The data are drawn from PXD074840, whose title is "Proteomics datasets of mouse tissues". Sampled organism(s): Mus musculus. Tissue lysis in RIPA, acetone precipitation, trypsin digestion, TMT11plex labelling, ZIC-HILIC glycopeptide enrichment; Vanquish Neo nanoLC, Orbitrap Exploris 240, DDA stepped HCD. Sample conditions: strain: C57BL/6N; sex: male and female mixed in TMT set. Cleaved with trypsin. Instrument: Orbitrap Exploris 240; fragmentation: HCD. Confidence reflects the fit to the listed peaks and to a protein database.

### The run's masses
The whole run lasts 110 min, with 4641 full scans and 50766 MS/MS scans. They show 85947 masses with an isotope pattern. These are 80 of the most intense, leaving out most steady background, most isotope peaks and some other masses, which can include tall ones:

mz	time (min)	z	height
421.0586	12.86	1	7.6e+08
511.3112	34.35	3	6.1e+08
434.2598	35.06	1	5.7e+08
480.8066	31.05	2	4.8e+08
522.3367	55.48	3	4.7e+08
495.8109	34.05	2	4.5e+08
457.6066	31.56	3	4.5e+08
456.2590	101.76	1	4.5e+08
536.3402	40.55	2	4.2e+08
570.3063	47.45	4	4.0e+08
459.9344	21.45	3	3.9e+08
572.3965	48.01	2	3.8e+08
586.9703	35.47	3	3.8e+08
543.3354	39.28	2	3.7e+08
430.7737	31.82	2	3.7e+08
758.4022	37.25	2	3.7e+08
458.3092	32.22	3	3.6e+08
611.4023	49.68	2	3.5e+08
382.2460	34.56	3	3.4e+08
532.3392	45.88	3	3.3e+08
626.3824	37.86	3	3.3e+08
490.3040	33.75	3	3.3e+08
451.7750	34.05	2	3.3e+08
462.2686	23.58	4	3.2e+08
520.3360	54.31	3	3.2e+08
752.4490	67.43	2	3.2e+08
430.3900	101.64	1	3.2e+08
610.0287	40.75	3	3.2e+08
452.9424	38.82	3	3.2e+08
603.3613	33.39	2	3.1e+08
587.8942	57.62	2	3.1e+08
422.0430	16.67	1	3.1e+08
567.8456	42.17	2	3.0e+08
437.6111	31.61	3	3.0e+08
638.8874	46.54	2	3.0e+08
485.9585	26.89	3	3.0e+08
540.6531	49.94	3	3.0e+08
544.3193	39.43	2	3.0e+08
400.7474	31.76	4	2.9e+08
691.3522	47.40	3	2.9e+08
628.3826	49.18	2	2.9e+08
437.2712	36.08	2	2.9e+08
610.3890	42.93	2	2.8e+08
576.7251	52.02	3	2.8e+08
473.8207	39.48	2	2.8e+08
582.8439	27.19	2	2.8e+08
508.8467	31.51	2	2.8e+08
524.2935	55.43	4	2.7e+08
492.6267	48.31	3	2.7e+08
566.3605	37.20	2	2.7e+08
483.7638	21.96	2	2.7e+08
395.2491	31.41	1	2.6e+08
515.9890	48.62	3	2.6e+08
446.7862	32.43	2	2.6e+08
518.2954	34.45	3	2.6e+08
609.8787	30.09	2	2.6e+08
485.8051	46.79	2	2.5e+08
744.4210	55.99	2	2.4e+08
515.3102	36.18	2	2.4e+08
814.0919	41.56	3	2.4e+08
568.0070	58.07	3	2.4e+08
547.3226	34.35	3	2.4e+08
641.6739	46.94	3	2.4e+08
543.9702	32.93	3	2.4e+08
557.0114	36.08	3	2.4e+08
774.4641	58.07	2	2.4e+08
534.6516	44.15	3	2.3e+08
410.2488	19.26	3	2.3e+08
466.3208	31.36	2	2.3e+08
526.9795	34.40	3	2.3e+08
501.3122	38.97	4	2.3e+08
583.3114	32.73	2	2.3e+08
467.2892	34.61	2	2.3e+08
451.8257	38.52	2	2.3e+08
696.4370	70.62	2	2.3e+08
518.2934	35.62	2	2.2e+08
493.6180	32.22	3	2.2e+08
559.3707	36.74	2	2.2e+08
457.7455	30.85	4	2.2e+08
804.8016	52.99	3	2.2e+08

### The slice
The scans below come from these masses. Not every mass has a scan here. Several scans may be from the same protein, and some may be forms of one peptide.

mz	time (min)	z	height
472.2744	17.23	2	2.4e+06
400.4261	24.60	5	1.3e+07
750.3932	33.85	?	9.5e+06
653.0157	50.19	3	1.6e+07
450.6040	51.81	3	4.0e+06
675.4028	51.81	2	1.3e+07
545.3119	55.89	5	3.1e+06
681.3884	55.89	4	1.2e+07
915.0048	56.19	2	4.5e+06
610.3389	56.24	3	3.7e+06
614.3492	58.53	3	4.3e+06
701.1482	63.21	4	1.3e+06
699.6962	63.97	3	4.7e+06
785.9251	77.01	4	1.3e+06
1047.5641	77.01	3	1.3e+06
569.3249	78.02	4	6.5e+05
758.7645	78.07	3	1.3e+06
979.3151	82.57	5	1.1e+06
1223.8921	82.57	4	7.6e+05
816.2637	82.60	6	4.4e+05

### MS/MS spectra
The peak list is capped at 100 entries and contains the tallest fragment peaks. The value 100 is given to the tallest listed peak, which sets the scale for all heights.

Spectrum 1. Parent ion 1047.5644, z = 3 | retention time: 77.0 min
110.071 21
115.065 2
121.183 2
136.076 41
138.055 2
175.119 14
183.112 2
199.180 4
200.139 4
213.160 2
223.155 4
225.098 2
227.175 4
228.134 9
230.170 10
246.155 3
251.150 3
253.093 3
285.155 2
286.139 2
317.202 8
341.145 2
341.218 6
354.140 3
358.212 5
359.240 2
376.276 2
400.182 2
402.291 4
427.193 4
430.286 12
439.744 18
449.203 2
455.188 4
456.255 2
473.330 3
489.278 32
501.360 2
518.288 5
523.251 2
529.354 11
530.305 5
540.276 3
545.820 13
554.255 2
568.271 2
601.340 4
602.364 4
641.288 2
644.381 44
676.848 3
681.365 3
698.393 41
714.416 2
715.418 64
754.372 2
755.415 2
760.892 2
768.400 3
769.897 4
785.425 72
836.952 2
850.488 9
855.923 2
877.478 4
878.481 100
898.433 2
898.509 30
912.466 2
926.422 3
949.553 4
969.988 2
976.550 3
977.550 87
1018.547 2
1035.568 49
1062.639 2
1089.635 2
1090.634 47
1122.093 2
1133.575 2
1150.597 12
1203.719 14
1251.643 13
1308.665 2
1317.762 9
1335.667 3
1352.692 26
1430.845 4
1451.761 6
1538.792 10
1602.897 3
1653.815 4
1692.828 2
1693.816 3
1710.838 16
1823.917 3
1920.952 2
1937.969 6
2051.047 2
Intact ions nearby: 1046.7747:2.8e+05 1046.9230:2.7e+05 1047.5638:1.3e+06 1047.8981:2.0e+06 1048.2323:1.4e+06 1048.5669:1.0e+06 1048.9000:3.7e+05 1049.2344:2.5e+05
Assignments:
175.119	y1 +R
246.155	y2 +A
359.240	y3 +I
530.305	y5 +GN
601.340	y6 +A
698.393	y7 +P
785.425	y8 +S
898.509	y9 +I
1035.568	y10 +H
518.288	y10(2+)
1150.597	y11 +D
1251.643	y12 +T
1352.692	y13 +T
676.848	y13(2+)
1451.761	y14 +V
1538.792	y15 +S
769.897	y15(2+)
1653.815	y16 +D
1710.838	y17 +G
855.923	y17(2+)
1823.917	y18 +L
912.466	y18(2+)
1937.969	y19 +N
2051.047	y20 +L
317.202	b1 +[TMT6plex]-S
430.286	b2 +I
529.354	b3 +V
644.381	b4 +D
715.418	b5 +A
878.481	b6 +Y
977.550	b7 +V
1090.634	b8 +L
1203.719	b9 +L
1317.762	b10 +N
1430.845	b11 +L
1602.897	b13 +GD
1122.093	b19(2+)
456.255	y4-NH3
681.365	y7-NH3
768.400	y8-NH3
1018.547	y10-NH3
1133.575	y11-NH3
1335.667	y13-NH3
760.892	y15-H2O(2+)
1692.828	y17-H2O
1693.816	y17-NH3
1920.952	y19-NH3
402.291	a2
501.360	a3
850.488	a6
949.553	a7
1062.639	a8
199.180	internal LL-CO
200.139	internal LN-CO
213.160	internal IV
223.155	internal HI-CO
225.098	internal DH-CO
227.175	internal LL
228.134	internal LN
251.150	internal HI
253.093	internal DH
285.155	internal NLG
286.139	internal VDA
341.218	internal LLN
354.140	internal TDH
400.182	internal NLGD
449.203	internal VDAY
455.188	internal TTDH
110.071	imm(H)
136.076	imm(Y)
230.170	cleaved tag
Call: [TMT6plex]-SIVDAYVLLNLGDSVTTDHISPAGNIAR
How sure: very strong

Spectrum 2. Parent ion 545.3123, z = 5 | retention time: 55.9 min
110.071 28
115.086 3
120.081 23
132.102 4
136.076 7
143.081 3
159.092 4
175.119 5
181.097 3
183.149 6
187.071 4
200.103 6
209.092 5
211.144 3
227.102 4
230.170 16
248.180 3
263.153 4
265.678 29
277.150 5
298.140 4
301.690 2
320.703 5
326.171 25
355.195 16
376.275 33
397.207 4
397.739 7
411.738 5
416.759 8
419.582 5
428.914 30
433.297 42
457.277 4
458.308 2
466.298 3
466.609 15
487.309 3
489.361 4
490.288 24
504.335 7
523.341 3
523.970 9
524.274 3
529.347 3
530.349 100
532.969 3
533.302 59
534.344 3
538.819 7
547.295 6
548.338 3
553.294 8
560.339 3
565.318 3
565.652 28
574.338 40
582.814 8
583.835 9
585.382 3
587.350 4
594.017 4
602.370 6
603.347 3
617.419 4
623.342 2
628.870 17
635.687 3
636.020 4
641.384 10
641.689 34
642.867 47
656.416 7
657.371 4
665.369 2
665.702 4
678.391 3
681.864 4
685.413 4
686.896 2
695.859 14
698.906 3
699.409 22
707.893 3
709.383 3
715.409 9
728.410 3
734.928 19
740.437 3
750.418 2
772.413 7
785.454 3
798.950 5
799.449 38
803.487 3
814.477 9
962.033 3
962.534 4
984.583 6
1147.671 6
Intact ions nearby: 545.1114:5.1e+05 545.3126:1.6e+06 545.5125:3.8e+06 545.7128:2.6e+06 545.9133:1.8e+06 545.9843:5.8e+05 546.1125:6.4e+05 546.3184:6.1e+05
Assignments:
376.275	y1 +K[TMT6plex]
433.297	y2 +G
530.349	y3 +P
265.678	y3(2+)
416.759	b3(2+) +[TMT6plex]-MK[TMT6plex]N
538.819	b5(2+) +PF
1147.671	b6 +A
574.338	b6(2+)
642.867	b7(2+) +H
428.914	b7(3+)
699.409	b8(2+) +L
466.609	b8(3+)
734.928	b9(2+) +A
490.288	b9(3+)
799.449	b10(2+) +E
533.302	b10(3+)
565.652	b11(3+) +P
603.347	b12(3+) +L
962.033	b13(2+) +D
641.689	b13(3+)
665.369	b14(3+) +A
641.384	y4-NH3
115.086	internal AA-CO
143.081	internal AA
183.149	internal PL-CO
187.071	internal DA
200.103	internal AQ
209.092	internal EP-H2O
211.144	internal PL
227.102	internal EP
298.140	internal AEP
326.171	internal PLD
397.207	internal PLDA
110.071	imm(H)
120.081	imm(F)
230.170	cleaved tag
665.702	b14(3+) M+1
962.534	b13(2+) M+1
Call: [TMT6plex]-MK[TMT6plex]NPFAHLAEPLDAAQPGK[TMT6plex]
How sure: very strong

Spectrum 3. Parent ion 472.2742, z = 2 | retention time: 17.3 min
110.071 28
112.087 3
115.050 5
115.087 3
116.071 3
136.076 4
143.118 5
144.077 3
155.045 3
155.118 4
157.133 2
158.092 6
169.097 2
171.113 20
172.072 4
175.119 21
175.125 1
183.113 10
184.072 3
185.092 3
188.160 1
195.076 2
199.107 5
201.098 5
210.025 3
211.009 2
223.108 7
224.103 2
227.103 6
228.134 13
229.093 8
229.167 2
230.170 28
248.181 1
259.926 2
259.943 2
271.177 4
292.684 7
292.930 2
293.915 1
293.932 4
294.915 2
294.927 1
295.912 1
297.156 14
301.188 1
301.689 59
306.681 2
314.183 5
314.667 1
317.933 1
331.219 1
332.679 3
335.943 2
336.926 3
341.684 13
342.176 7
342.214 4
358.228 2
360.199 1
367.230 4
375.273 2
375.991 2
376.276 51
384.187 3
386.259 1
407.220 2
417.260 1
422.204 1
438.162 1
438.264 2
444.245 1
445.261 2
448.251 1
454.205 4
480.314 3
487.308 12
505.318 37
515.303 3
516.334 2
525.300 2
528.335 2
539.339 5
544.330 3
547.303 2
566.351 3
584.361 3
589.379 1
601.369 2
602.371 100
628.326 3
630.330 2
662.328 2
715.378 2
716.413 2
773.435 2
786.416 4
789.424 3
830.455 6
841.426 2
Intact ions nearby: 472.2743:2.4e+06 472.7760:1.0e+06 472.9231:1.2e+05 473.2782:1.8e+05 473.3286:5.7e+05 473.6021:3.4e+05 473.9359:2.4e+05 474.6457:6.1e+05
Assignments:
376.276	y1 +K[TMT6plex]
505.318	y2 +E
602.371	y3 +P
716.413	y4 +N
773.435	y5 +G
830.455	y6 +G
171.113	b2 +LG
228.134	b3 +G
342.176	b4 +N
487.308	y2-H2O
584.361	y3-H2O
407.220	y6-NH3(2+)
422.204	b5-NH3
143.118	a2
314.183	a4
115.050	internal GG
144.077	internal GN-CO
172.072	internal GN
199.107	internal PE-CO
227.103	internal PE
229.093	internal GGN
230.170	cleaved tag
Call: LGGNPEK[TMT6plex]
How sure: very strong

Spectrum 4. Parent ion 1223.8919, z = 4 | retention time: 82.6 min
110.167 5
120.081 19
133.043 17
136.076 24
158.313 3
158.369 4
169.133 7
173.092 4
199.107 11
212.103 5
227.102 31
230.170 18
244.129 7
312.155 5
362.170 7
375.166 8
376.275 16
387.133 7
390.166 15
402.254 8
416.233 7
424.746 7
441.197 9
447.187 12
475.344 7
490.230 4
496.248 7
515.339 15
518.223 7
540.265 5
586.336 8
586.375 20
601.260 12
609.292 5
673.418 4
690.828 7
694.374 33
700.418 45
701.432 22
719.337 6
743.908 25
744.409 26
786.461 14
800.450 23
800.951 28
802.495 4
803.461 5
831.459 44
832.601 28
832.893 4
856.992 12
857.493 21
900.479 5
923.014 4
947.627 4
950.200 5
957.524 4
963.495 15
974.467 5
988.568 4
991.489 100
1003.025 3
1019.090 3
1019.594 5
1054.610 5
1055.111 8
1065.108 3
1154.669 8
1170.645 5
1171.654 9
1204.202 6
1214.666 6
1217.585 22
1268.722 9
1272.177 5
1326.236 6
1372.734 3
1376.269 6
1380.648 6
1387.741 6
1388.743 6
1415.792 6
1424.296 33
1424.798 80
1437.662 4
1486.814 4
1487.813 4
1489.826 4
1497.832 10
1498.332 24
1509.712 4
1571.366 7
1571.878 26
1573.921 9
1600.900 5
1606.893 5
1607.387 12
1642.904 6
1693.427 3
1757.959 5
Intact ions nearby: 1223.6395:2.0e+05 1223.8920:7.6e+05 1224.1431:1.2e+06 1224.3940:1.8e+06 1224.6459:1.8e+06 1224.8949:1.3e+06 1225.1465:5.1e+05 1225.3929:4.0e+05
Assignments:
376.275	y1 +K[TMT6plex]
475.344	y2 +V
832.601	y3 +K[TMT6plex]
947.627	y4 +D
1019.090	y13(2+)
1054.610	y14(2+) +A
1154.669	y16(2+) +SI
1204.202	y17(2+) +V
1268.722	y18(2+) +E
1326.236	y19(2+) +D
1424.296	y21(2+) +PV
1497.832	y22(2+) +F
1571.366	y23(2+) +F
1606.893	y24(2+) +A
402.254	b2 +[TMT6plex]-AT
515.339	b3 +I
586.375	b4 +A
700.418	b5 +N
831.459	b6 +M
991.489	b7 +C[Carbamidomethyl]
1217.585	b9 +PE
1380.648	b10 +Y
1437.662	b11 +G
1415.792	y21-NH3(2+)
974.467	b7-NH3
803.461	a6
963.495	a7
244.129	internal ATA
312.155	internal PVD
387.133	internal C[Carbamidomethyl]PE
390.166	internal PEY
441.197	internal PVDE
447.187	internal PEYG
518.223	internal PEYGA
540.265	internal PVDEV
120.081	imm(F)
133.043	imm(C(cam))
136.076	imm(Y)
230.170	cleaved tag
1019.594	y13(2+) M+1
1055.111	y14(2+) M+1
1424.798	y21(2+) M+1
1498.332	y22(2+) M+1
1607.387	y24(2+) M+1
Call: [TMT6plex]-ATIANMC[Carbamidomethyl]PEYGATAAFFPVDEVSIAYLLQTGREEDK[TMT6plex]VK[TMT6plex]
How sure: very strong

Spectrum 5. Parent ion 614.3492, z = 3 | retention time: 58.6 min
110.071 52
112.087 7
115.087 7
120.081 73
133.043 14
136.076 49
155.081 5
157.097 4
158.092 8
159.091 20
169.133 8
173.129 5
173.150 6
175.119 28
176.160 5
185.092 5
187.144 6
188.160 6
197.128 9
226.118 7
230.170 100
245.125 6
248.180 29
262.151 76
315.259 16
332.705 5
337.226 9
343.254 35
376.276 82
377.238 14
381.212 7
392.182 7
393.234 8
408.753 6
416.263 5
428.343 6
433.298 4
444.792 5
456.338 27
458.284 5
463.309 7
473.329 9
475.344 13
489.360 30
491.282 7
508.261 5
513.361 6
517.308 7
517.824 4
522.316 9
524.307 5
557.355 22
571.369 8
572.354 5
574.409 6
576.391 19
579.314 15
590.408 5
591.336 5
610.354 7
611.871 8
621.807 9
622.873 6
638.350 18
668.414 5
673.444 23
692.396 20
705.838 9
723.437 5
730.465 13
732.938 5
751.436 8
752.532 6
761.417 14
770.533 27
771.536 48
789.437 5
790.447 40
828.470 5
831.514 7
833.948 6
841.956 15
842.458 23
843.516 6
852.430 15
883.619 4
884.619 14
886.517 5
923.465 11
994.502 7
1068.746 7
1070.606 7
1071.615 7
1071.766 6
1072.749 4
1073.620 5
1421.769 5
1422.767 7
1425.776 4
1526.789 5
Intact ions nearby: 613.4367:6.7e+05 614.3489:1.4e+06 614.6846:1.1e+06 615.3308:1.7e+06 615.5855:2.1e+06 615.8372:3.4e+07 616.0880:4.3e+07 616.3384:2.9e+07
Assignments:
175.119	y1 +R
262.151	y2 +S
377.238	b1 +[TMT6plex]-F
524.307	b2 +F
638.350	b3 +N
751.436	b4 +L
611.871	b6(2+) +NK[TMT6plex]
668.414	b7(2+) +L
732.938	b8(2+) +E
790.447	b9(2+) +D
158.092	y1-NH3
245.125	y2-NH3
610.354	a3
723.437	a4
112.087	imm(R-NH3)
120.081	imm(F)
230.170	cleaved tag
Call: [TMT6plex]-FFNLNK[TMT6plex]LEDSR
How sure: very strong

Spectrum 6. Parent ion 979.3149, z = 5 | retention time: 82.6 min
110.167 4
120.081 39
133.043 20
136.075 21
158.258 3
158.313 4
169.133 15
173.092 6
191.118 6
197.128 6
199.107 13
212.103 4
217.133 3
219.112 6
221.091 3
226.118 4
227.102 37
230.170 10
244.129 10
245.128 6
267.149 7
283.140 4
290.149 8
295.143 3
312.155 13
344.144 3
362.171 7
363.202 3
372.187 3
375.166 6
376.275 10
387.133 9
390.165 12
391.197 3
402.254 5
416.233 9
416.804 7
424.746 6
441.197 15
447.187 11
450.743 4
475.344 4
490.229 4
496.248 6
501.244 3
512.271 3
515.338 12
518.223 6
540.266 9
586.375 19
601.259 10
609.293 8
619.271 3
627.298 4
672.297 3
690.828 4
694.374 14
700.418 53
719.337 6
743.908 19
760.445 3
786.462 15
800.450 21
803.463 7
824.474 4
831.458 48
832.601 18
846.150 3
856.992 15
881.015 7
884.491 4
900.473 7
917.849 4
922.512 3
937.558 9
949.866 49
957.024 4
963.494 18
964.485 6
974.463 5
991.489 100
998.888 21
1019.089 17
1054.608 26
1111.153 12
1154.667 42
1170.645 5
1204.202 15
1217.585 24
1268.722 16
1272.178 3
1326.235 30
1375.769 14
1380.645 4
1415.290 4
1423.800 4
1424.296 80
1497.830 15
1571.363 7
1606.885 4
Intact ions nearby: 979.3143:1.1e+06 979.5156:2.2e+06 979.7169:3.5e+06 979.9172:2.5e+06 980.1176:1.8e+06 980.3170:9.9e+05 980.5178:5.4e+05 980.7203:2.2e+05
Same neutral mass as scan 4, in a different charge state and at about the same time. Recurring here: scan 4's y16(2+), y17(2+), y18(2+), y19(2+), y21(2+), y22(2+), y23(2+) and y24(2+).
Assignments:
376.275	y1 +K[TMT6plex]
475.344	y2 +V
832.601	y3 +K[TMT6plex]
416.804	y3(2+)
760.445	y9(2+)
824.474	y10(2+) +Q
881.015	y11(2+) +L
937.558	y12(2+) +L
1019.089	y13(2+) +Y
1054.608	y14(2+) +A
1111.153	y15(2+) +I
1154.667	y16(2+) +S
1204.202	y17(2+) +V
1268.722	y18(2+) +E
846.150	y18(3+)
1326.235	y19(2+) +D
884.491	y19(3+)
1375.769	y20(2+) +V
1424.296	y21(2+) +P
949.866	y21(3+)
1497.830	y22(2+) +F
998.888	y22(3+)
1571.363	y23(2+) +F
1606.885	y24(2+) +A
402.254	b2 +[TMT6plex]-AT
515.338	b3 +I
586.375	b4 +A
700.418	b5 +N
831.458	b6 +M
991.489	b7 +C[Carbamidomethyl]
1217.585	b9 +PE
1380.645	b10 +Y
1415.290	y21-H2O(2+)
974.463	b7-NH3
803.463	a6
963.494	a7
169.133	internal PV-CO
173.092	internal AT
191.118	internal AF-CO
197.128	internal PV
199.107	internal PE-CO
217.133	internal FP-CO
219.112	internal AF
221.091	internal YG
226.118	internal ATA-H2O
227.102	internal PE
244.129	internal ATA
245.128	internal FP
267.149	internal FF-CO
290.149	internal AAF
295.143	internal FF
312.155	internal PVD
344.144	internal VDE
387.133	internal C[Carbamidomethyl]PE
390.165	internal PEY
391.197	internal TAAF
441.197	internal PVDE
447.187	internal PEYG
518.223	internal PEYGA
540.266	internal PVDEV
619.271	internal PEYGAT
627.298	internal PVDEVS
120.081	imm(F)
133.043	imm(C(cam))
136.075	imm(Y)
230.170	cleaved tag
Call: [TMT6plex]-ATIANMC[Carbamidomethyl]PEYGATAAFFPVDEVSIAYLLQTGREEDK[TMT6plex]VK[TMT6plex]
How sure: very strong

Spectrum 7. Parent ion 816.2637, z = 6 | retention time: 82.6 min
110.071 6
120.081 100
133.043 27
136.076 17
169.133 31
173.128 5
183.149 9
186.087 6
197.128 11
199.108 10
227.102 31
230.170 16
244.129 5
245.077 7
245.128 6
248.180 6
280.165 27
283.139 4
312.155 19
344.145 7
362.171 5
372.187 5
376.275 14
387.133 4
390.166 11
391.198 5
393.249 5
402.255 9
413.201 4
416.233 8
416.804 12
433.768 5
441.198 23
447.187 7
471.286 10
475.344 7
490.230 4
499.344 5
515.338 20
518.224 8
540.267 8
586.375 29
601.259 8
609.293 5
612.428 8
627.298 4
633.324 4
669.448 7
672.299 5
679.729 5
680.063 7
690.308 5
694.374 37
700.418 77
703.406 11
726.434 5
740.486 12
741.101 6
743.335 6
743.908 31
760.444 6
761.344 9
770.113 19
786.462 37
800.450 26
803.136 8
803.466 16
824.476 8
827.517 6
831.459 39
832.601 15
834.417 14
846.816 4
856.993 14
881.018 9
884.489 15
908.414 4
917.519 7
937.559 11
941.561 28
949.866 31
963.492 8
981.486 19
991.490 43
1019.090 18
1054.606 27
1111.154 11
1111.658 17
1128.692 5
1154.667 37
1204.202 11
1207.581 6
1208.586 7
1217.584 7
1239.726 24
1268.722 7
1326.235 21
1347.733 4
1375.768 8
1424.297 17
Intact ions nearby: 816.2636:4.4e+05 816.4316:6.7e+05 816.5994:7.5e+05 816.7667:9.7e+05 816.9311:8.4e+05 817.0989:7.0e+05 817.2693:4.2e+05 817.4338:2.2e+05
Same neutral mass as scan 4, in a different charge state and at about the same time. Recurring here: that scan's y3, y13(2+), y14(2+), y16(2+), y17(2+), y18(2+), y19(2+) and y21(2+).
Assignments:
376.275	y1 +K[TMT6plex]
475.344	y2 +V
832.601	y3 +K[TMT6plex]
416.804	y3(2+)
760.444	y9(2+)
824.476	y10(2+) +Q
881.018	y11(2+) +L
937.559	y12(2+) +L
1019.090	y13(2+) +Y
679.729	y13(3+)
1054.606	y14(2+) +A
703.406	y14(3+)
1111.154	y15(2+) +I
741.101	y15(3+)
1154.667	y16(2+) +S
770.113	y16(3+)
1204.202	y17(2+) +V
803.136	y17(3+)
1268.722	y18(2+) +E
1326.235	y19(2+) +D
884.489	y19(3+)
1375.768	y20(2+) +V
917.519	y20(3+)
1424.297	y21(2+) +P
949.866	y21(3+)
402.255	b2 +[TMT6plex]-AT
515.338	b3 +I
586.375	b4 +A
700.418	b5 +N
831.459	b6 +M
991.490	b7 +C[Carbamidomethyl]
1217.584	b9 +PE
803.466	a6
963.492	a7
169.133	internal PV-CO
186.087	internal AN
197.128	internal PV
199.108	internal PE-CO
227.102	internal PE
244.129	internal ATA
245.077	internal DE
245.128	internal FP
312.155	internal PVD
344.145	internal VDE
387.133	internal C[Carbamidomethyl]PE
390.166	internal PEY
391.198	internal TAAF
441.198	internal PVDE
447.187	internal PEYG
518.224	internal PEYGA
540.267	internal PVDEV
627.298	internal PVDEVS
120.081	imm(F)
133.043	imm(C(cam))
136.076	imm(Y)
230.170	cleaved tag
680.063	y13(3+) M+1
1111.658	y15(2+) M+1
Call: [TMT6plex]-ATIANMC[Carbamidomethyl]PEYGATAAFFPVDEVSIAYLLQTGREEDK[TMT6plex]VK[TMT6plex]
How sure: very strong

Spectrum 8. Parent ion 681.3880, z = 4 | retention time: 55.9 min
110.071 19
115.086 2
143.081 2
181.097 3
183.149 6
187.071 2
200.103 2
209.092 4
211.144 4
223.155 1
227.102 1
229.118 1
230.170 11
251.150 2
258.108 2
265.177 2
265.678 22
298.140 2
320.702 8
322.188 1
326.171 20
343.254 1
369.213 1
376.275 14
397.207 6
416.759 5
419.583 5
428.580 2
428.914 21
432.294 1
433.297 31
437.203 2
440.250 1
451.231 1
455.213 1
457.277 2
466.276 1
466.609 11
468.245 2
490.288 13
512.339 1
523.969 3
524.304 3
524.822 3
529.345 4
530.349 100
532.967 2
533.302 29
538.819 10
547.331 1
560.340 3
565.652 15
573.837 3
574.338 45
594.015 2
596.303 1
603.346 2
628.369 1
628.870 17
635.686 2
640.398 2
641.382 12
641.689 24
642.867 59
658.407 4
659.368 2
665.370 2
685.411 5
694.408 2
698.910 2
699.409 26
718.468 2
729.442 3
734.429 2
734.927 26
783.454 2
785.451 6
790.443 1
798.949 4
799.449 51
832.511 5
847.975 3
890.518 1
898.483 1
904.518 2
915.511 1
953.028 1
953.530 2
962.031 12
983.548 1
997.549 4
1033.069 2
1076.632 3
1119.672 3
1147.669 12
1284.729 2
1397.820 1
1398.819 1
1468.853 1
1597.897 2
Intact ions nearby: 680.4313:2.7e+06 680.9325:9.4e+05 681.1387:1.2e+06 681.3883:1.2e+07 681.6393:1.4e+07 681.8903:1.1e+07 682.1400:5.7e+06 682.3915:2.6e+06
Same neutral mass as scan 2, in a different charge state and at about the same time. Recurring here: that scan's b12(3+), b13(2+), b13(3+), b14(3+), y1, y2, y3 and y3(2+).
Assignments:
376.275	y1 +K[TMT6plex]
433.297	y2 +G
530.349	y3 +P
265.678	y3(2+)
658.407	y4 +Q
729.442	y5 +A
915.511	y7 +DA
718.468	b2 +[TMT6plex]-MK[TMT6plex]
832.511	b3 +N
416.759	b3(2+)
1076.632	b5 +PF
538.819	b5(2+)
1147.669	b6 +A
574.338	b6(2+)
1284.729	b7 +H
642.867	b7(2+)
428.914	b7(3+)
1397.820	b8 +L
699.409	b8(2+)
466.609	b8(3+)
1468.853	b9 +A
734.927	b9(2+)
490.288	b9(3+)
1597.897	b10 +E
799.449	b10(2+)
533.302	b10(3+)
847.975	b11(2+) +P
565.652	b11(3+)
904.518	b12(2+) +L
603.346	b12(3+)
962.031	b13(2+) +D
641.689	b13(3+)
997.549	b14(2+) +A
665.370	b14(3+)
1033.069	b15(2+) +A
512.339	y3-H2O
640.398	y4-H2O
641.382	y4-NH3
783.454	y6-NH3
898.483	y7-NH3
790.443	b10-H2O(2+)
953.028	b13-H2O(2+)
1119.672	a6
115.086	internal AA-CO
143.081	internal AA
183.149	internal PL-CO
187.071	internal DA
200.103	internal AQ
209.092	internal EP-H2O
211.144	internal PL
223.155	internal HL-CO
227.102	internal EP
229.118	internal LD
251.150	internal HL
258.108	internal DAA
298.140	internal AEP
322.188	internal AHL
326.171	internal PLD
397.207	internal PLDA
451.231	internal HLAE
455.213	internal EPLD
468.245	internal PLDAA
596.303	internal PLDAAQ
110.071	imm(H)
230.170	cleaved tag
953.530	b13-H2O(2+) M+1
1398.819	b8 M+1
Call: [TMT6plex]-MK[TMT6plex]NPFAHLAEPLDAAQPGK[TMT6plex]
How sure: very strong

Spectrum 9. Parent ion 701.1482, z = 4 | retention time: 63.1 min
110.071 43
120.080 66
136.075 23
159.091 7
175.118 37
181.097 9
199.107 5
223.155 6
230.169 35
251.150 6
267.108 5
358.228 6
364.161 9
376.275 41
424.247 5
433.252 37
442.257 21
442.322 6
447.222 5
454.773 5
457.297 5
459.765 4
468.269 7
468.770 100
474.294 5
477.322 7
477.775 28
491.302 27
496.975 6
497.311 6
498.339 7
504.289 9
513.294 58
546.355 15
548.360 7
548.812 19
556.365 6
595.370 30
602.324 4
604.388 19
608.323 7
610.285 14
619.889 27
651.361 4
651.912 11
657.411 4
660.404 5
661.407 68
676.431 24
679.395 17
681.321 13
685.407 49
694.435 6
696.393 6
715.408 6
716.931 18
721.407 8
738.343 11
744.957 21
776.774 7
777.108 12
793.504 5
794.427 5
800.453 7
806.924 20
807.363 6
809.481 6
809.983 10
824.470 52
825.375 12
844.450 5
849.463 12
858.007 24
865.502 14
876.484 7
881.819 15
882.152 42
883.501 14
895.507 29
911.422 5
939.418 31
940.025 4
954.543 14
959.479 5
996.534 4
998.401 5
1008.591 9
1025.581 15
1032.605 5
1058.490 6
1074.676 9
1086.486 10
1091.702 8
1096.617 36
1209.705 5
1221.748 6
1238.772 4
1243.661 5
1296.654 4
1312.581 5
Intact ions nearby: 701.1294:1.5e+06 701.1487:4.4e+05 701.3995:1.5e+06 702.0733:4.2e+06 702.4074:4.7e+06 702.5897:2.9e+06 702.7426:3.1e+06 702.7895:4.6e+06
Assignments:
175.118	y1 +R
602.324	y5
715.408	y6 +I
844.450	y7 +E
959.479	y8 +D
806.924	y13(2+)
358.228	b1 +[TMT6plex]-Q
457.297	b2 +V
595.370	b6(2+)
651.912	b7(2+) +I
744.957	b8(2+) +W
696.393	b13(3+)
776.774	b15(3+) +IQ
800.453	b16(3+) +A
876.484	b18(3+) +VE
1296.654	y11-NH3
120.080	imm(F)
159.091	imm(W)
230.169	cleaved tag
777.108	b15(3+) M+1
Call: [TMT6plex]-QVFLK[TMT6plex]DIWPTRDEIQAVER
How sure: very strong
Likely co-fragmented peptide: [TMT6plex]-SQYLQFQLADMATK[TMT6plex]/3 at m/z 701.38, with y1 376.275, y2 477.322, y3 548.360, b3 608.323, y4 679.395, b4 721.407, y5 794.427, b5 849.463, b6 996.534

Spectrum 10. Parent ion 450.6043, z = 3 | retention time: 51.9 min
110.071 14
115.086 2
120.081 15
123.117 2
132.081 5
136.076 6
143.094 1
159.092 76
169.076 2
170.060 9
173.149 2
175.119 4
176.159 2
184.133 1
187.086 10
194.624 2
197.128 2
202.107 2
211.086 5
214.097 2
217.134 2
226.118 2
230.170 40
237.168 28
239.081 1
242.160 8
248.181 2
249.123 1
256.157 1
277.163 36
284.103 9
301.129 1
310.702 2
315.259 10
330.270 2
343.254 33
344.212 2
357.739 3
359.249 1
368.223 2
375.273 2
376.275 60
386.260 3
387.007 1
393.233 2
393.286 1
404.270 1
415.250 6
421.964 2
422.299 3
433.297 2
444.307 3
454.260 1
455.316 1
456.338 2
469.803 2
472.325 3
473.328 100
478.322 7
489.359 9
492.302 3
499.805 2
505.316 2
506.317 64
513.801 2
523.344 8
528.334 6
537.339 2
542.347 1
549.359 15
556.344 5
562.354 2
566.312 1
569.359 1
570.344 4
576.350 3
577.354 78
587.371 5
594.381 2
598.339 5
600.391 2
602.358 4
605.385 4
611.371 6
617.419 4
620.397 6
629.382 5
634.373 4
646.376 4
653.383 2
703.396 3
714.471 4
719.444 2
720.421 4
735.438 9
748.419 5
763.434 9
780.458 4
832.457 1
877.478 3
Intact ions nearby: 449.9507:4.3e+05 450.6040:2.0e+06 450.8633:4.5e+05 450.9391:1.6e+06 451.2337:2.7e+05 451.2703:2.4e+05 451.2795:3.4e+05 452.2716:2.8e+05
Assignments:
376.275	y1 +K[TMT6plex]
473.328	y2 +P
237.168	y2(2+)
587.371	y3 +N
343.254	b1 +[TMT6plex]-L
506.317	b2 +Y
577.354	b3 +A
763.434	b4 +W
877.478	b5 +N
359.249	y1-NH3
455.316	y2-H2O
569.359	y3-H2O
570.344	y3-NH3
315.259	a1
478.322	a2
549.359	a3
735.438	a4
301.129	internal WN
136.076	imm(Y)
159.092	imm(W)
230.170	cleaved tag
Call: [TMT6plex]-LYAWNPK[TMT6plex]
How sure: very strong

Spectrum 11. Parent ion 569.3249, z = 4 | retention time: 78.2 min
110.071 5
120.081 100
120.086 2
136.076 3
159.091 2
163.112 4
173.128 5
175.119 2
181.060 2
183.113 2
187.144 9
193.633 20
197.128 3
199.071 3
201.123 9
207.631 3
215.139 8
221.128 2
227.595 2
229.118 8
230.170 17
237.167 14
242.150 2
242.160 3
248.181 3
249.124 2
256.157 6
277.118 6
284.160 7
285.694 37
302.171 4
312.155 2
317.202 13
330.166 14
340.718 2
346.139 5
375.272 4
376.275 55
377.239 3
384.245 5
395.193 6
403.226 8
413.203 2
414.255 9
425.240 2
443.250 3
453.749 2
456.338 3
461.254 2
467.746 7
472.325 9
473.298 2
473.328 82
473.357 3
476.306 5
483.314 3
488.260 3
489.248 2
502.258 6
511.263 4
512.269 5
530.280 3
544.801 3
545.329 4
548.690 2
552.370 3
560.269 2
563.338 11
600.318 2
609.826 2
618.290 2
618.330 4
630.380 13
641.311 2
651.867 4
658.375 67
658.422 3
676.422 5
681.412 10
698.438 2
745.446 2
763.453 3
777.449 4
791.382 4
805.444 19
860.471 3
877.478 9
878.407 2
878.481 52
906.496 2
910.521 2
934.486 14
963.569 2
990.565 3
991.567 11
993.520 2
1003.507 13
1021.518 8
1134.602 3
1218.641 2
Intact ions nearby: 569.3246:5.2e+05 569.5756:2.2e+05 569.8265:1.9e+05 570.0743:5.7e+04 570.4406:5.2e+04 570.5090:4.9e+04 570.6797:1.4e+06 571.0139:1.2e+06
Assignments:
376.275	y1 +K[TMT6plex]
473.328	y2 +P
237.167	y2(2+)
285.694	y3(2+) +P
698.438	y4 +Q
317.202	b1 +[TMT6plex]-S
414.255	b2 +P
658.375	b4 +PF
805.444	b5 +F
934.486	b6 +E
1021.518	b7 +S
1134.602	b8 +L
552.370	y3-H2O
681.412	y4-NH3
1003.507	b7-H2O
483.314	a3
630.380	a4
777.449	a5
906.496	a6
993.520	a7
173.128	internal SL-CO
183.113	internal SL-H2O
187.144	internal LT-CO
197.128	internal LT-H2O
201.123	internal SL
215.139	internal LT
229.118	internal LD
242.150	internal LQ
249.124	internal FE-CO
277.118	internal FE
284.160	internal SLT-H2O
302.171	internal SLT
312.155	internal ESL-H2O
330.166	internal ESL
443.250	internal LTLD
489.248	internal PPFF
618.290	internal PPFFE
120.081	imm(F)
230.170	cleaved tag
Call: [TMT6plex]-SPPFFESLTLDLQPPK[TMT6plex]
How sure: very strong

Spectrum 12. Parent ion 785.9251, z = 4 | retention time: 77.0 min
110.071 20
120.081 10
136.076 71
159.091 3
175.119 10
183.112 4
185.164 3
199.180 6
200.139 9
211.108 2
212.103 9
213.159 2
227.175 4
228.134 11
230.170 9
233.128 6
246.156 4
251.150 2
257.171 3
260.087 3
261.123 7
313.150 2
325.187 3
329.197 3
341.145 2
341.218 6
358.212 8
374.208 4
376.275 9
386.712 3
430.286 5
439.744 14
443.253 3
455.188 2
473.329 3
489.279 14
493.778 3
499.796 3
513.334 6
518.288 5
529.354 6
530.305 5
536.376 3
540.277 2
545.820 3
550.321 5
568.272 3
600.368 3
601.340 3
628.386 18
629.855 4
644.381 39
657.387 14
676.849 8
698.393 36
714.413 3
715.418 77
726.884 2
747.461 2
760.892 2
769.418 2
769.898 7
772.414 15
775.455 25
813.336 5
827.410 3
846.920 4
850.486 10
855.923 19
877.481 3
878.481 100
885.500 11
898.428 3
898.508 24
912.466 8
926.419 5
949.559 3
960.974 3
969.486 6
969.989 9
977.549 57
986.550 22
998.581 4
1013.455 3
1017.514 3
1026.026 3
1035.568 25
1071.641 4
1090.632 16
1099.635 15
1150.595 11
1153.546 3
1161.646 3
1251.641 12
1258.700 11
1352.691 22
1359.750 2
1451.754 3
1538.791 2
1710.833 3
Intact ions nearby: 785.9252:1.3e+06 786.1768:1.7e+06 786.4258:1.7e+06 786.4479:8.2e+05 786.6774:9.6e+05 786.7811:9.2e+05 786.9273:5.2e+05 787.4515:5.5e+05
Same neutral mass as scan 1, at another charge and at about the same time. The peaks in common include that scan's y13, y13(2+), y14, y15, y15(2+), y17, y17(2+) and y18(2+).
Assignments:
175.119	y1 +R
246.156	y2 +A
530.305	y5 +GNI
601.340	y6 +A
698.393	y7 +P
898.508	y9 +IS
1035.568	y10 +H
518.288	y10(2+)
1150.595	y11 +D
1251.641	y12 +T
1352.691	y13 +T
676.849	y13(2+)
1451.754	y14 +V
1538.791	y15 +S
769.898	y15(2+)
827.410	y16(2+) +D
1710.833	y17 +G
855.923	y17(2+)
912.466	y18(2+) +L
969.486	y19(2+) +N
1026.026	y20(2+) +L
430.286	b2 +[TMT6plex]-SI
529.354	b3 +V
644.381	b4 +D
715.418	b5 +A
878.481	b6 +Y
977.549	b7 +V
1090.632	b8 +L
760.892	y15-H2O(2+)
846.920	y17-H2O(2+)
960.974	y19-NH3(2+)
1017.514	y20-NH3(2+)
850.486	a6
949.559	a7
185.164	internal IV-CO
199.180	internal LL-CO
200.139	internal LN-CO
213.159	internal IV
227.175	internal LL
228.134	internal LN
251.150	internal HI
260.087	internal GDS
313.150	internal SPAG
341.218	internal LLN
455.188	internal TTDH
110.071	imm(H)
136.076	imm(Y)
230.170	cleaved tag
969.989	y19(2+) M+1
Call: [TMT6plex]-SIVDAYVLLNLGDSVTTDHISPAGNIAR
How sure: very strong
Likely co-fragmented peptide: [TMT6plex]-LGLDFPNLPYLIDGSHK[TMT6plex]/3 at m/z 786.44, with y1 376.275, y2 513.334, y3 600.368, b4 628.386, y4 657.387, y5 772.414, b5 775.455, y6 885.500, b7 986.550, y7 998.581, b8 1099.635, y8 1161.646, y9 1258.700, b10 1359.750

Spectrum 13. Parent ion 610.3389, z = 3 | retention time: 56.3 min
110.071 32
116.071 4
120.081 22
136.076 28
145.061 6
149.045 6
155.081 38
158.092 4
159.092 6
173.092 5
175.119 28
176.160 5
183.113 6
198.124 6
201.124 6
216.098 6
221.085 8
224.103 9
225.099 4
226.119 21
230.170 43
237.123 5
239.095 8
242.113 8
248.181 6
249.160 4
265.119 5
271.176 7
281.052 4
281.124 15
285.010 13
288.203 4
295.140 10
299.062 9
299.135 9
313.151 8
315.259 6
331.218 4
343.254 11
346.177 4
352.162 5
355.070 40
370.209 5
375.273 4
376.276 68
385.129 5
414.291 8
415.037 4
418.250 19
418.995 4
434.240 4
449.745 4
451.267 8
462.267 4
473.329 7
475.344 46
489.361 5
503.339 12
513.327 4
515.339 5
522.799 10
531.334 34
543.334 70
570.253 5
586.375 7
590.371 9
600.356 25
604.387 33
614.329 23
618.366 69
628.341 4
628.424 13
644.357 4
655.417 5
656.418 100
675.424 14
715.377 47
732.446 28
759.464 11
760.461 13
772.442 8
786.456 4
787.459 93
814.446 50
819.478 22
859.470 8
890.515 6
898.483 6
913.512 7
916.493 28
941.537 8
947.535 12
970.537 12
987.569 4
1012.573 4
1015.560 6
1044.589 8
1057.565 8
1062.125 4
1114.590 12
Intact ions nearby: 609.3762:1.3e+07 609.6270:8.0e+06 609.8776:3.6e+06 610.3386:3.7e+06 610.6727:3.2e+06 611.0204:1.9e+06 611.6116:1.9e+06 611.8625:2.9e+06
Assignments:
175.119	y1 +R
288.203	y2 +L
451.267	y3 +Y
614.329	y4 +Y
715.377	y5 +T
814.446	y6 +V
913.512	y7 +V
970.537	y8 +G
1057.565	y9 +S
1114.590	y10 +G
331.218	b1 +[TMT6plex]-T
418.250	b2 +S
531.334	b3 +L
618.366	b4 +S
772.442	b6 +PG
859.470	b7 +S
916.493	b8 +G
1015.560	b9 +V
158.092	y1-NH3
271.176	y2-NH3
434.240	y3-NH3
513.327	b3-H2O
600.356	b4-H2O
898.483	b8-H2O
503.339	a3
590.371	a4
987.569	a9
224.103	internal SPG-H2O
242.113	internal SPG
299.135	internal PGSG
136.076	imm(Y)
230.170	cleaved tag
Call: [TMT6plex]-TSLSPGSGVVTYYLR
How sure: very strong

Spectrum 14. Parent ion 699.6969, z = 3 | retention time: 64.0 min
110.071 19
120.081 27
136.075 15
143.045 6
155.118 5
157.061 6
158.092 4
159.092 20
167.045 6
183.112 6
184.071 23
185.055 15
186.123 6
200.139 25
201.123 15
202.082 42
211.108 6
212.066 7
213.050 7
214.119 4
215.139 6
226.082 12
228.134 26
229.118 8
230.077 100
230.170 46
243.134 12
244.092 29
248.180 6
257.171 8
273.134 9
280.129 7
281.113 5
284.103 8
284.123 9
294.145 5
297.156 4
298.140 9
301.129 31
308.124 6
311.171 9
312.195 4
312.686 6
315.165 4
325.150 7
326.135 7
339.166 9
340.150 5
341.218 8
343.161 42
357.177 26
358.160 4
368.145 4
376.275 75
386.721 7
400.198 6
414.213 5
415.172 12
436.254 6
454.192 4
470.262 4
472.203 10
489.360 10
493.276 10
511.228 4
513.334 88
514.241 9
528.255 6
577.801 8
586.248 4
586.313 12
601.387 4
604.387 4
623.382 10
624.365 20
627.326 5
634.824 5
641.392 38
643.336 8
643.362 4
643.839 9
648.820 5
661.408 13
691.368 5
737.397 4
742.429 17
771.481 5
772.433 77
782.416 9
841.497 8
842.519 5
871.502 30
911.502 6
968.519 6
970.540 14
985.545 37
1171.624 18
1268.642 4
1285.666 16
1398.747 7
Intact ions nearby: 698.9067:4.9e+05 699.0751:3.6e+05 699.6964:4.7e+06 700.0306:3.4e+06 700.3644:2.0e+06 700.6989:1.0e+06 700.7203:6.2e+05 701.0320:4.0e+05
Assignments:
376.275	y1 +K[TMT6plex]
513.334	y2 +H
257.171	y2(2+)
641.392	y3 +Q
772.433	y4 +M
386.721	y4(2+)
871.502	y5 +V
436.254	y5(2+)
985.545	y6 +N
493.276	y6(2+)
1171.624	y7 +W
586.313	y7(2+)
1285.666	y8 +N
643.336	y8(2+)
1398.747	y9 +L
230.077	b2 +ND
343.161	b3 +I
472.203	b4 +E
586.248	b5 +N
623.382	y3-H2O
624.365	y3-NH3
312.686	y3-NH3(2+)
968.519	y6-NH3
577.801	y7-NH3(2+)
1268.642	y8-NH3
634.824	y8-NH3(2+)
691.368	y9-NH3(2+)
212.066	b2-H2O
213.050	b2-NH3
325.150	b3-H2O
326.135	b3-NH3
454.192	b4-H2O
202.082	a2
315.165	a3
186.123	internal NV-CO
200.139	internal NI-CO
201.123	internal DI-CO
214.119	internal NV
215.139	internal IE-CO
226.082	internal EN-H2O
228.134	internal NI
229.118	internal DI
243.134	internal IE
244.092	internal EN
273.134	internal NW-CO
301.129	internal NW
339.166	internal IEN-H2O
340.150	internal DIE-H2O
341.218	internal NIL
357.177	internal IEN
358.160	internal DIE
400.198	internal WNV
414.213	internal LNW
415.172	internal NWN
470.262	internal IENI
514.241	internal NWNV
528.255	internal LNWN
110.071	imm(H)
159.092	imm(W)
230.170	cleaved tag
643.839	y8(2+) M+1
Call: NDIENILNWNVMQHK[TMT6plex]
How sure: very strong

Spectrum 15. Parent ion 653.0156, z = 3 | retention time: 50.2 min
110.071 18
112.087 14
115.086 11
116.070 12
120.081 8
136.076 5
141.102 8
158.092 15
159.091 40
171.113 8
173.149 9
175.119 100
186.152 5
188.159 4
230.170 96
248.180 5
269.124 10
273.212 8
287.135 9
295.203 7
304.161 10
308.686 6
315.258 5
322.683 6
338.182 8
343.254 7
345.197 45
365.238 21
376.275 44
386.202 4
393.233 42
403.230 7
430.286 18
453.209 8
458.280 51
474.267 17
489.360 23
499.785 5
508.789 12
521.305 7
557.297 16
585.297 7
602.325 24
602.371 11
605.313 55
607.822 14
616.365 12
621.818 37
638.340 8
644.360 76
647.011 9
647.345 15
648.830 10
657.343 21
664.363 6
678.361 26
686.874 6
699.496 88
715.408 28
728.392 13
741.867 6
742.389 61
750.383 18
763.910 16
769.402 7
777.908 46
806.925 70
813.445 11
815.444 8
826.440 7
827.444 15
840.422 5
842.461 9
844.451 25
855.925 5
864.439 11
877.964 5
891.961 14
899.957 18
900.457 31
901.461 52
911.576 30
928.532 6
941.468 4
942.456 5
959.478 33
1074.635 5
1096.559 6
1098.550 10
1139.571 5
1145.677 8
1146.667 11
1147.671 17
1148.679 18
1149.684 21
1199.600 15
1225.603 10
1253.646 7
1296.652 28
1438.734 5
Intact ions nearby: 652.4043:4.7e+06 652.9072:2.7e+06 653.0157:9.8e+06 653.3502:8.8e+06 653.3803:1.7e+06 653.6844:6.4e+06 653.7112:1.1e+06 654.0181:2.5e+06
Relative to scan 9, the neutral mass is about 844.54 Da lighter. The peaks in common include scan 9's y1, y5, y6, y7, y8 and y13(2+).
Assignments:
175.119	y1 +R
304.161	y2 +E
403.230	y3 +V
474.267	y4 +A
602.325	y5 +Q
715.408	y6 +I
844.451	y7 +E
959.478	y8 +D
657.343	y11(2+) +PTR
750.383	y12(2+) +W
806.925	y13(2+) +I
345.197	b1 +[TMT6plex]-D
458.280	b2 +I
644.360	b3 +W
842.461	b5 +PT
499.785	b6(2+) +R
557.297	b7(2+) +D
621.818	b8(2+) +E
678.361	b9(2+) +I
742.389	b10(2+) +Q
777.908	b11(2+) +A
827.444	b12(2+) +V
891.961	b13(2+) +E
158.092	y1-NH3
287.135	y2-NH3
386.202	y3-NH3
585.297	y5-NH3
826.440	y7-H2O
941.468	y8-H2O
942.456	y8-NH3
1098.550	y9-NH3
1199.600	y10-NH3
1296.652	y11-NH3
648.830	y11-NH3(2+)
741.867	y12-NH3(2+)
1096.559	b7-NH3
1225.603	b8-NH3
769.402	b11-NH3(2+)
430.286	a2
616.365	a3
647.011	p-H2O(3+)
647.345	p-NH3(3+)
171.113	internal AV
112.087	imm(R-NH3)
159.091	imm(W)
230.170	cleaved tag
Call: [TMT6plex]-DIWPTRDEIQAVER
How sure: very strong

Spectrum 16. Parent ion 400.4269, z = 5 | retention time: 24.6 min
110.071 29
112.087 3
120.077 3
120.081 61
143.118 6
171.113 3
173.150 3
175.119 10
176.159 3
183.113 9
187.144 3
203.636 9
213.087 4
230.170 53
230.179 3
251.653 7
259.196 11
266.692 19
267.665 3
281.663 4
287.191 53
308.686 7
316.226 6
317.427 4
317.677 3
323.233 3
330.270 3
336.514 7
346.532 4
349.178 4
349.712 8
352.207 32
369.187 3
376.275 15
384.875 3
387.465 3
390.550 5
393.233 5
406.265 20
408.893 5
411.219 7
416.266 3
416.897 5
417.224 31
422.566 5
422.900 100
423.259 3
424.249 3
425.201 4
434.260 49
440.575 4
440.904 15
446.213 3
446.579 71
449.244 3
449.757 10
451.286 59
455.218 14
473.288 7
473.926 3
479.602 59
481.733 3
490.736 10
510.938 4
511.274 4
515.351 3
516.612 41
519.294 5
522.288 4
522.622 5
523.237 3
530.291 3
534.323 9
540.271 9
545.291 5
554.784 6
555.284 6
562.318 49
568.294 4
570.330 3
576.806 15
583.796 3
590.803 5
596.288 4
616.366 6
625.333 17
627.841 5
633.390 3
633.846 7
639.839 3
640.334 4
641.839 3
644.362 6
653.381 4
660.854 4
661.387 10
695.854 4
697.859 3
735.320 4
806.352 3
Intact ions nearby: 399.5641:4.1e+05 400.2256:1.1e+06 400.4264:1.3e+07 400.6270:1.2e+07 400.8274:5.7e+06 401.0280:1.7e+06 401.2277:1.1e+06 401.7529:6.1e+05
Assignments:
376.275	y1 +K[TMT6plex]
266.692	y2(2+) +R
449.757	y5(2+) +HND
352.207	y6(3+) +R
390.550	y7(3+) +D
633.846	y8(2+) +P
422.900	y8(3+)
446.579	y9(3+) +A
479.602	y10(3+) +V
522.288	y11(3+) +Q
287.191	b1 +[TMT6plex]-G
434.260	b2 +F
562.318	b3 +Q
661.387	b4 +V
515.351	y2-NH3
519.294	y6-NH3(2+)
576.806	y7-NH3(2+)
625.333	y8-NH3(2+)
660.854	y9-NH3(2+)
545.291	b3-NH3
644.362	b4-NH3
259.196	a1
406.265	a2
534.323	a3
633.390	a4
143.118	internal VA-CO
171.113	internal VA
213.087	internal PD
369.187	internal PDR
523.237	internal DRHN
735.320	internal PDRHND
110.071	imm(H)
112.087	imm(R-NH3)
120.081	imm(F)
230.170	cleaved tag
522.622	y11(3+) M+1
Call: [TMT6plex]-GFQVAPDRHNDRK[TMT6plex]
How sure: very strong

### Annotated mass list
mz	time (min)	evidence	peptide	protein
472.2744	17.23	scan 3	LGGNPEK[TMT6plex]	Aco1
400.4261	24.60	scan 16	[TMT6plex]-GFQVAPDRHNDRK[TMT6plex]	Aco1
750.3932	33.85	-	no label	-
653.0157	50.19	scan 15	[TMT6plex]-DIWPTRDEIQAVER	Aco1
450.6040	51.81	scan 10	[TMT6plex]-LYAWNPK[TMT6plex]	Aco1
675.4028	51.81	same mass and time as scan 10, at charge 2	[TMT6plex]-LYAWNPK[TMT6plex]	Aco1
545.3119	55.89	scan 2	[TMT6plex]-MK[TMT6plex]NPFAHLAEPLDAAQPGK[TMT6plex]	Aco1
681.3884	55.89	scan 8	[TMT6plex]-MK[TMT6plex]NPFAHLAEPLDAAQPGK[TMT6plex]	Aco1
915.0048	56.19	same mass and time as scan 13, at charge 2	[TMT6plex]-TSLSPGSGVVTYYLR	Aco1
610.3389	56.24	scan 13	[TMT6plex]-TSLSPGSGVVTYYLR	Aco1
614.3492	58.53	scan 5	[TMT6plex]-FFNLNK[TMT6plex]LEDSR	Aco1
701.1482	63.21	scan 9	[TMT6plex]-QVFLK[TMT6plex]DIWPTRDEIQAVER	Aco1
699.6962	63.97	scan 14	NDIENILNWNVMQHK[TMT6plex]	Aco1
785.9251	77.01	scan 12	[TMT6plex]-SIVDAYVLLNLGDSVTTDHISPAGNIAR	Aco1
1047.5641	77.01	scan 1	[TMT6plex]-SIVDAYVLLNLGDSVTTDHISPAGNIAR	Aco1
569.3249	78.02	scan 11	[TMT6plex]-SPPFFESLTLDLQPPK[TMT6plex]	Aco1
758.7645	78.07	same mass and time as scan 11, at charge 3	[TMT6plex]-SPPFFESLTLDLQPPK[TMT6plex]	Aco1
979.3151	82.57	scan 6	[TMT6plex]-ATIANMC[Carbamidomethyl]PEYGATAAFFPVDEVSIAYLLQTGREEDK[TMT6plex]VK[TMT6plex]	Aco1
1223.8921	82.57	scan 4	[TMT6plex]-ATIANMC[Carbamidomethyl]PEYGATAAFFPVDEVSIAYLLQTGREEDK[TMT6plex]VK[TMT6plex]	Aco1
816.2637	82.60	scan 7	[TMT6plex]-ATIANMC[Carbamidomethyl]PEYGATAAFFPVDEVSIAYLLQTGREEDK[TMT6plex]VK[TMT6plex]	Aco1

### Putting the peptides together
- Scans 1, 2, 3, 4, 5, 6, 7, 8, 9, 10, 11, 12, 13, 14, 15 and 16: 12 peptides of Cytoplasmic aconitate hydratase (Aco1, P28271). These scans cover residues 1-19, 21-31, 58-72, 107-113, 294-331, 401-413, 469-483, 583-601, 633-639 and 645-688 of its 889 residues.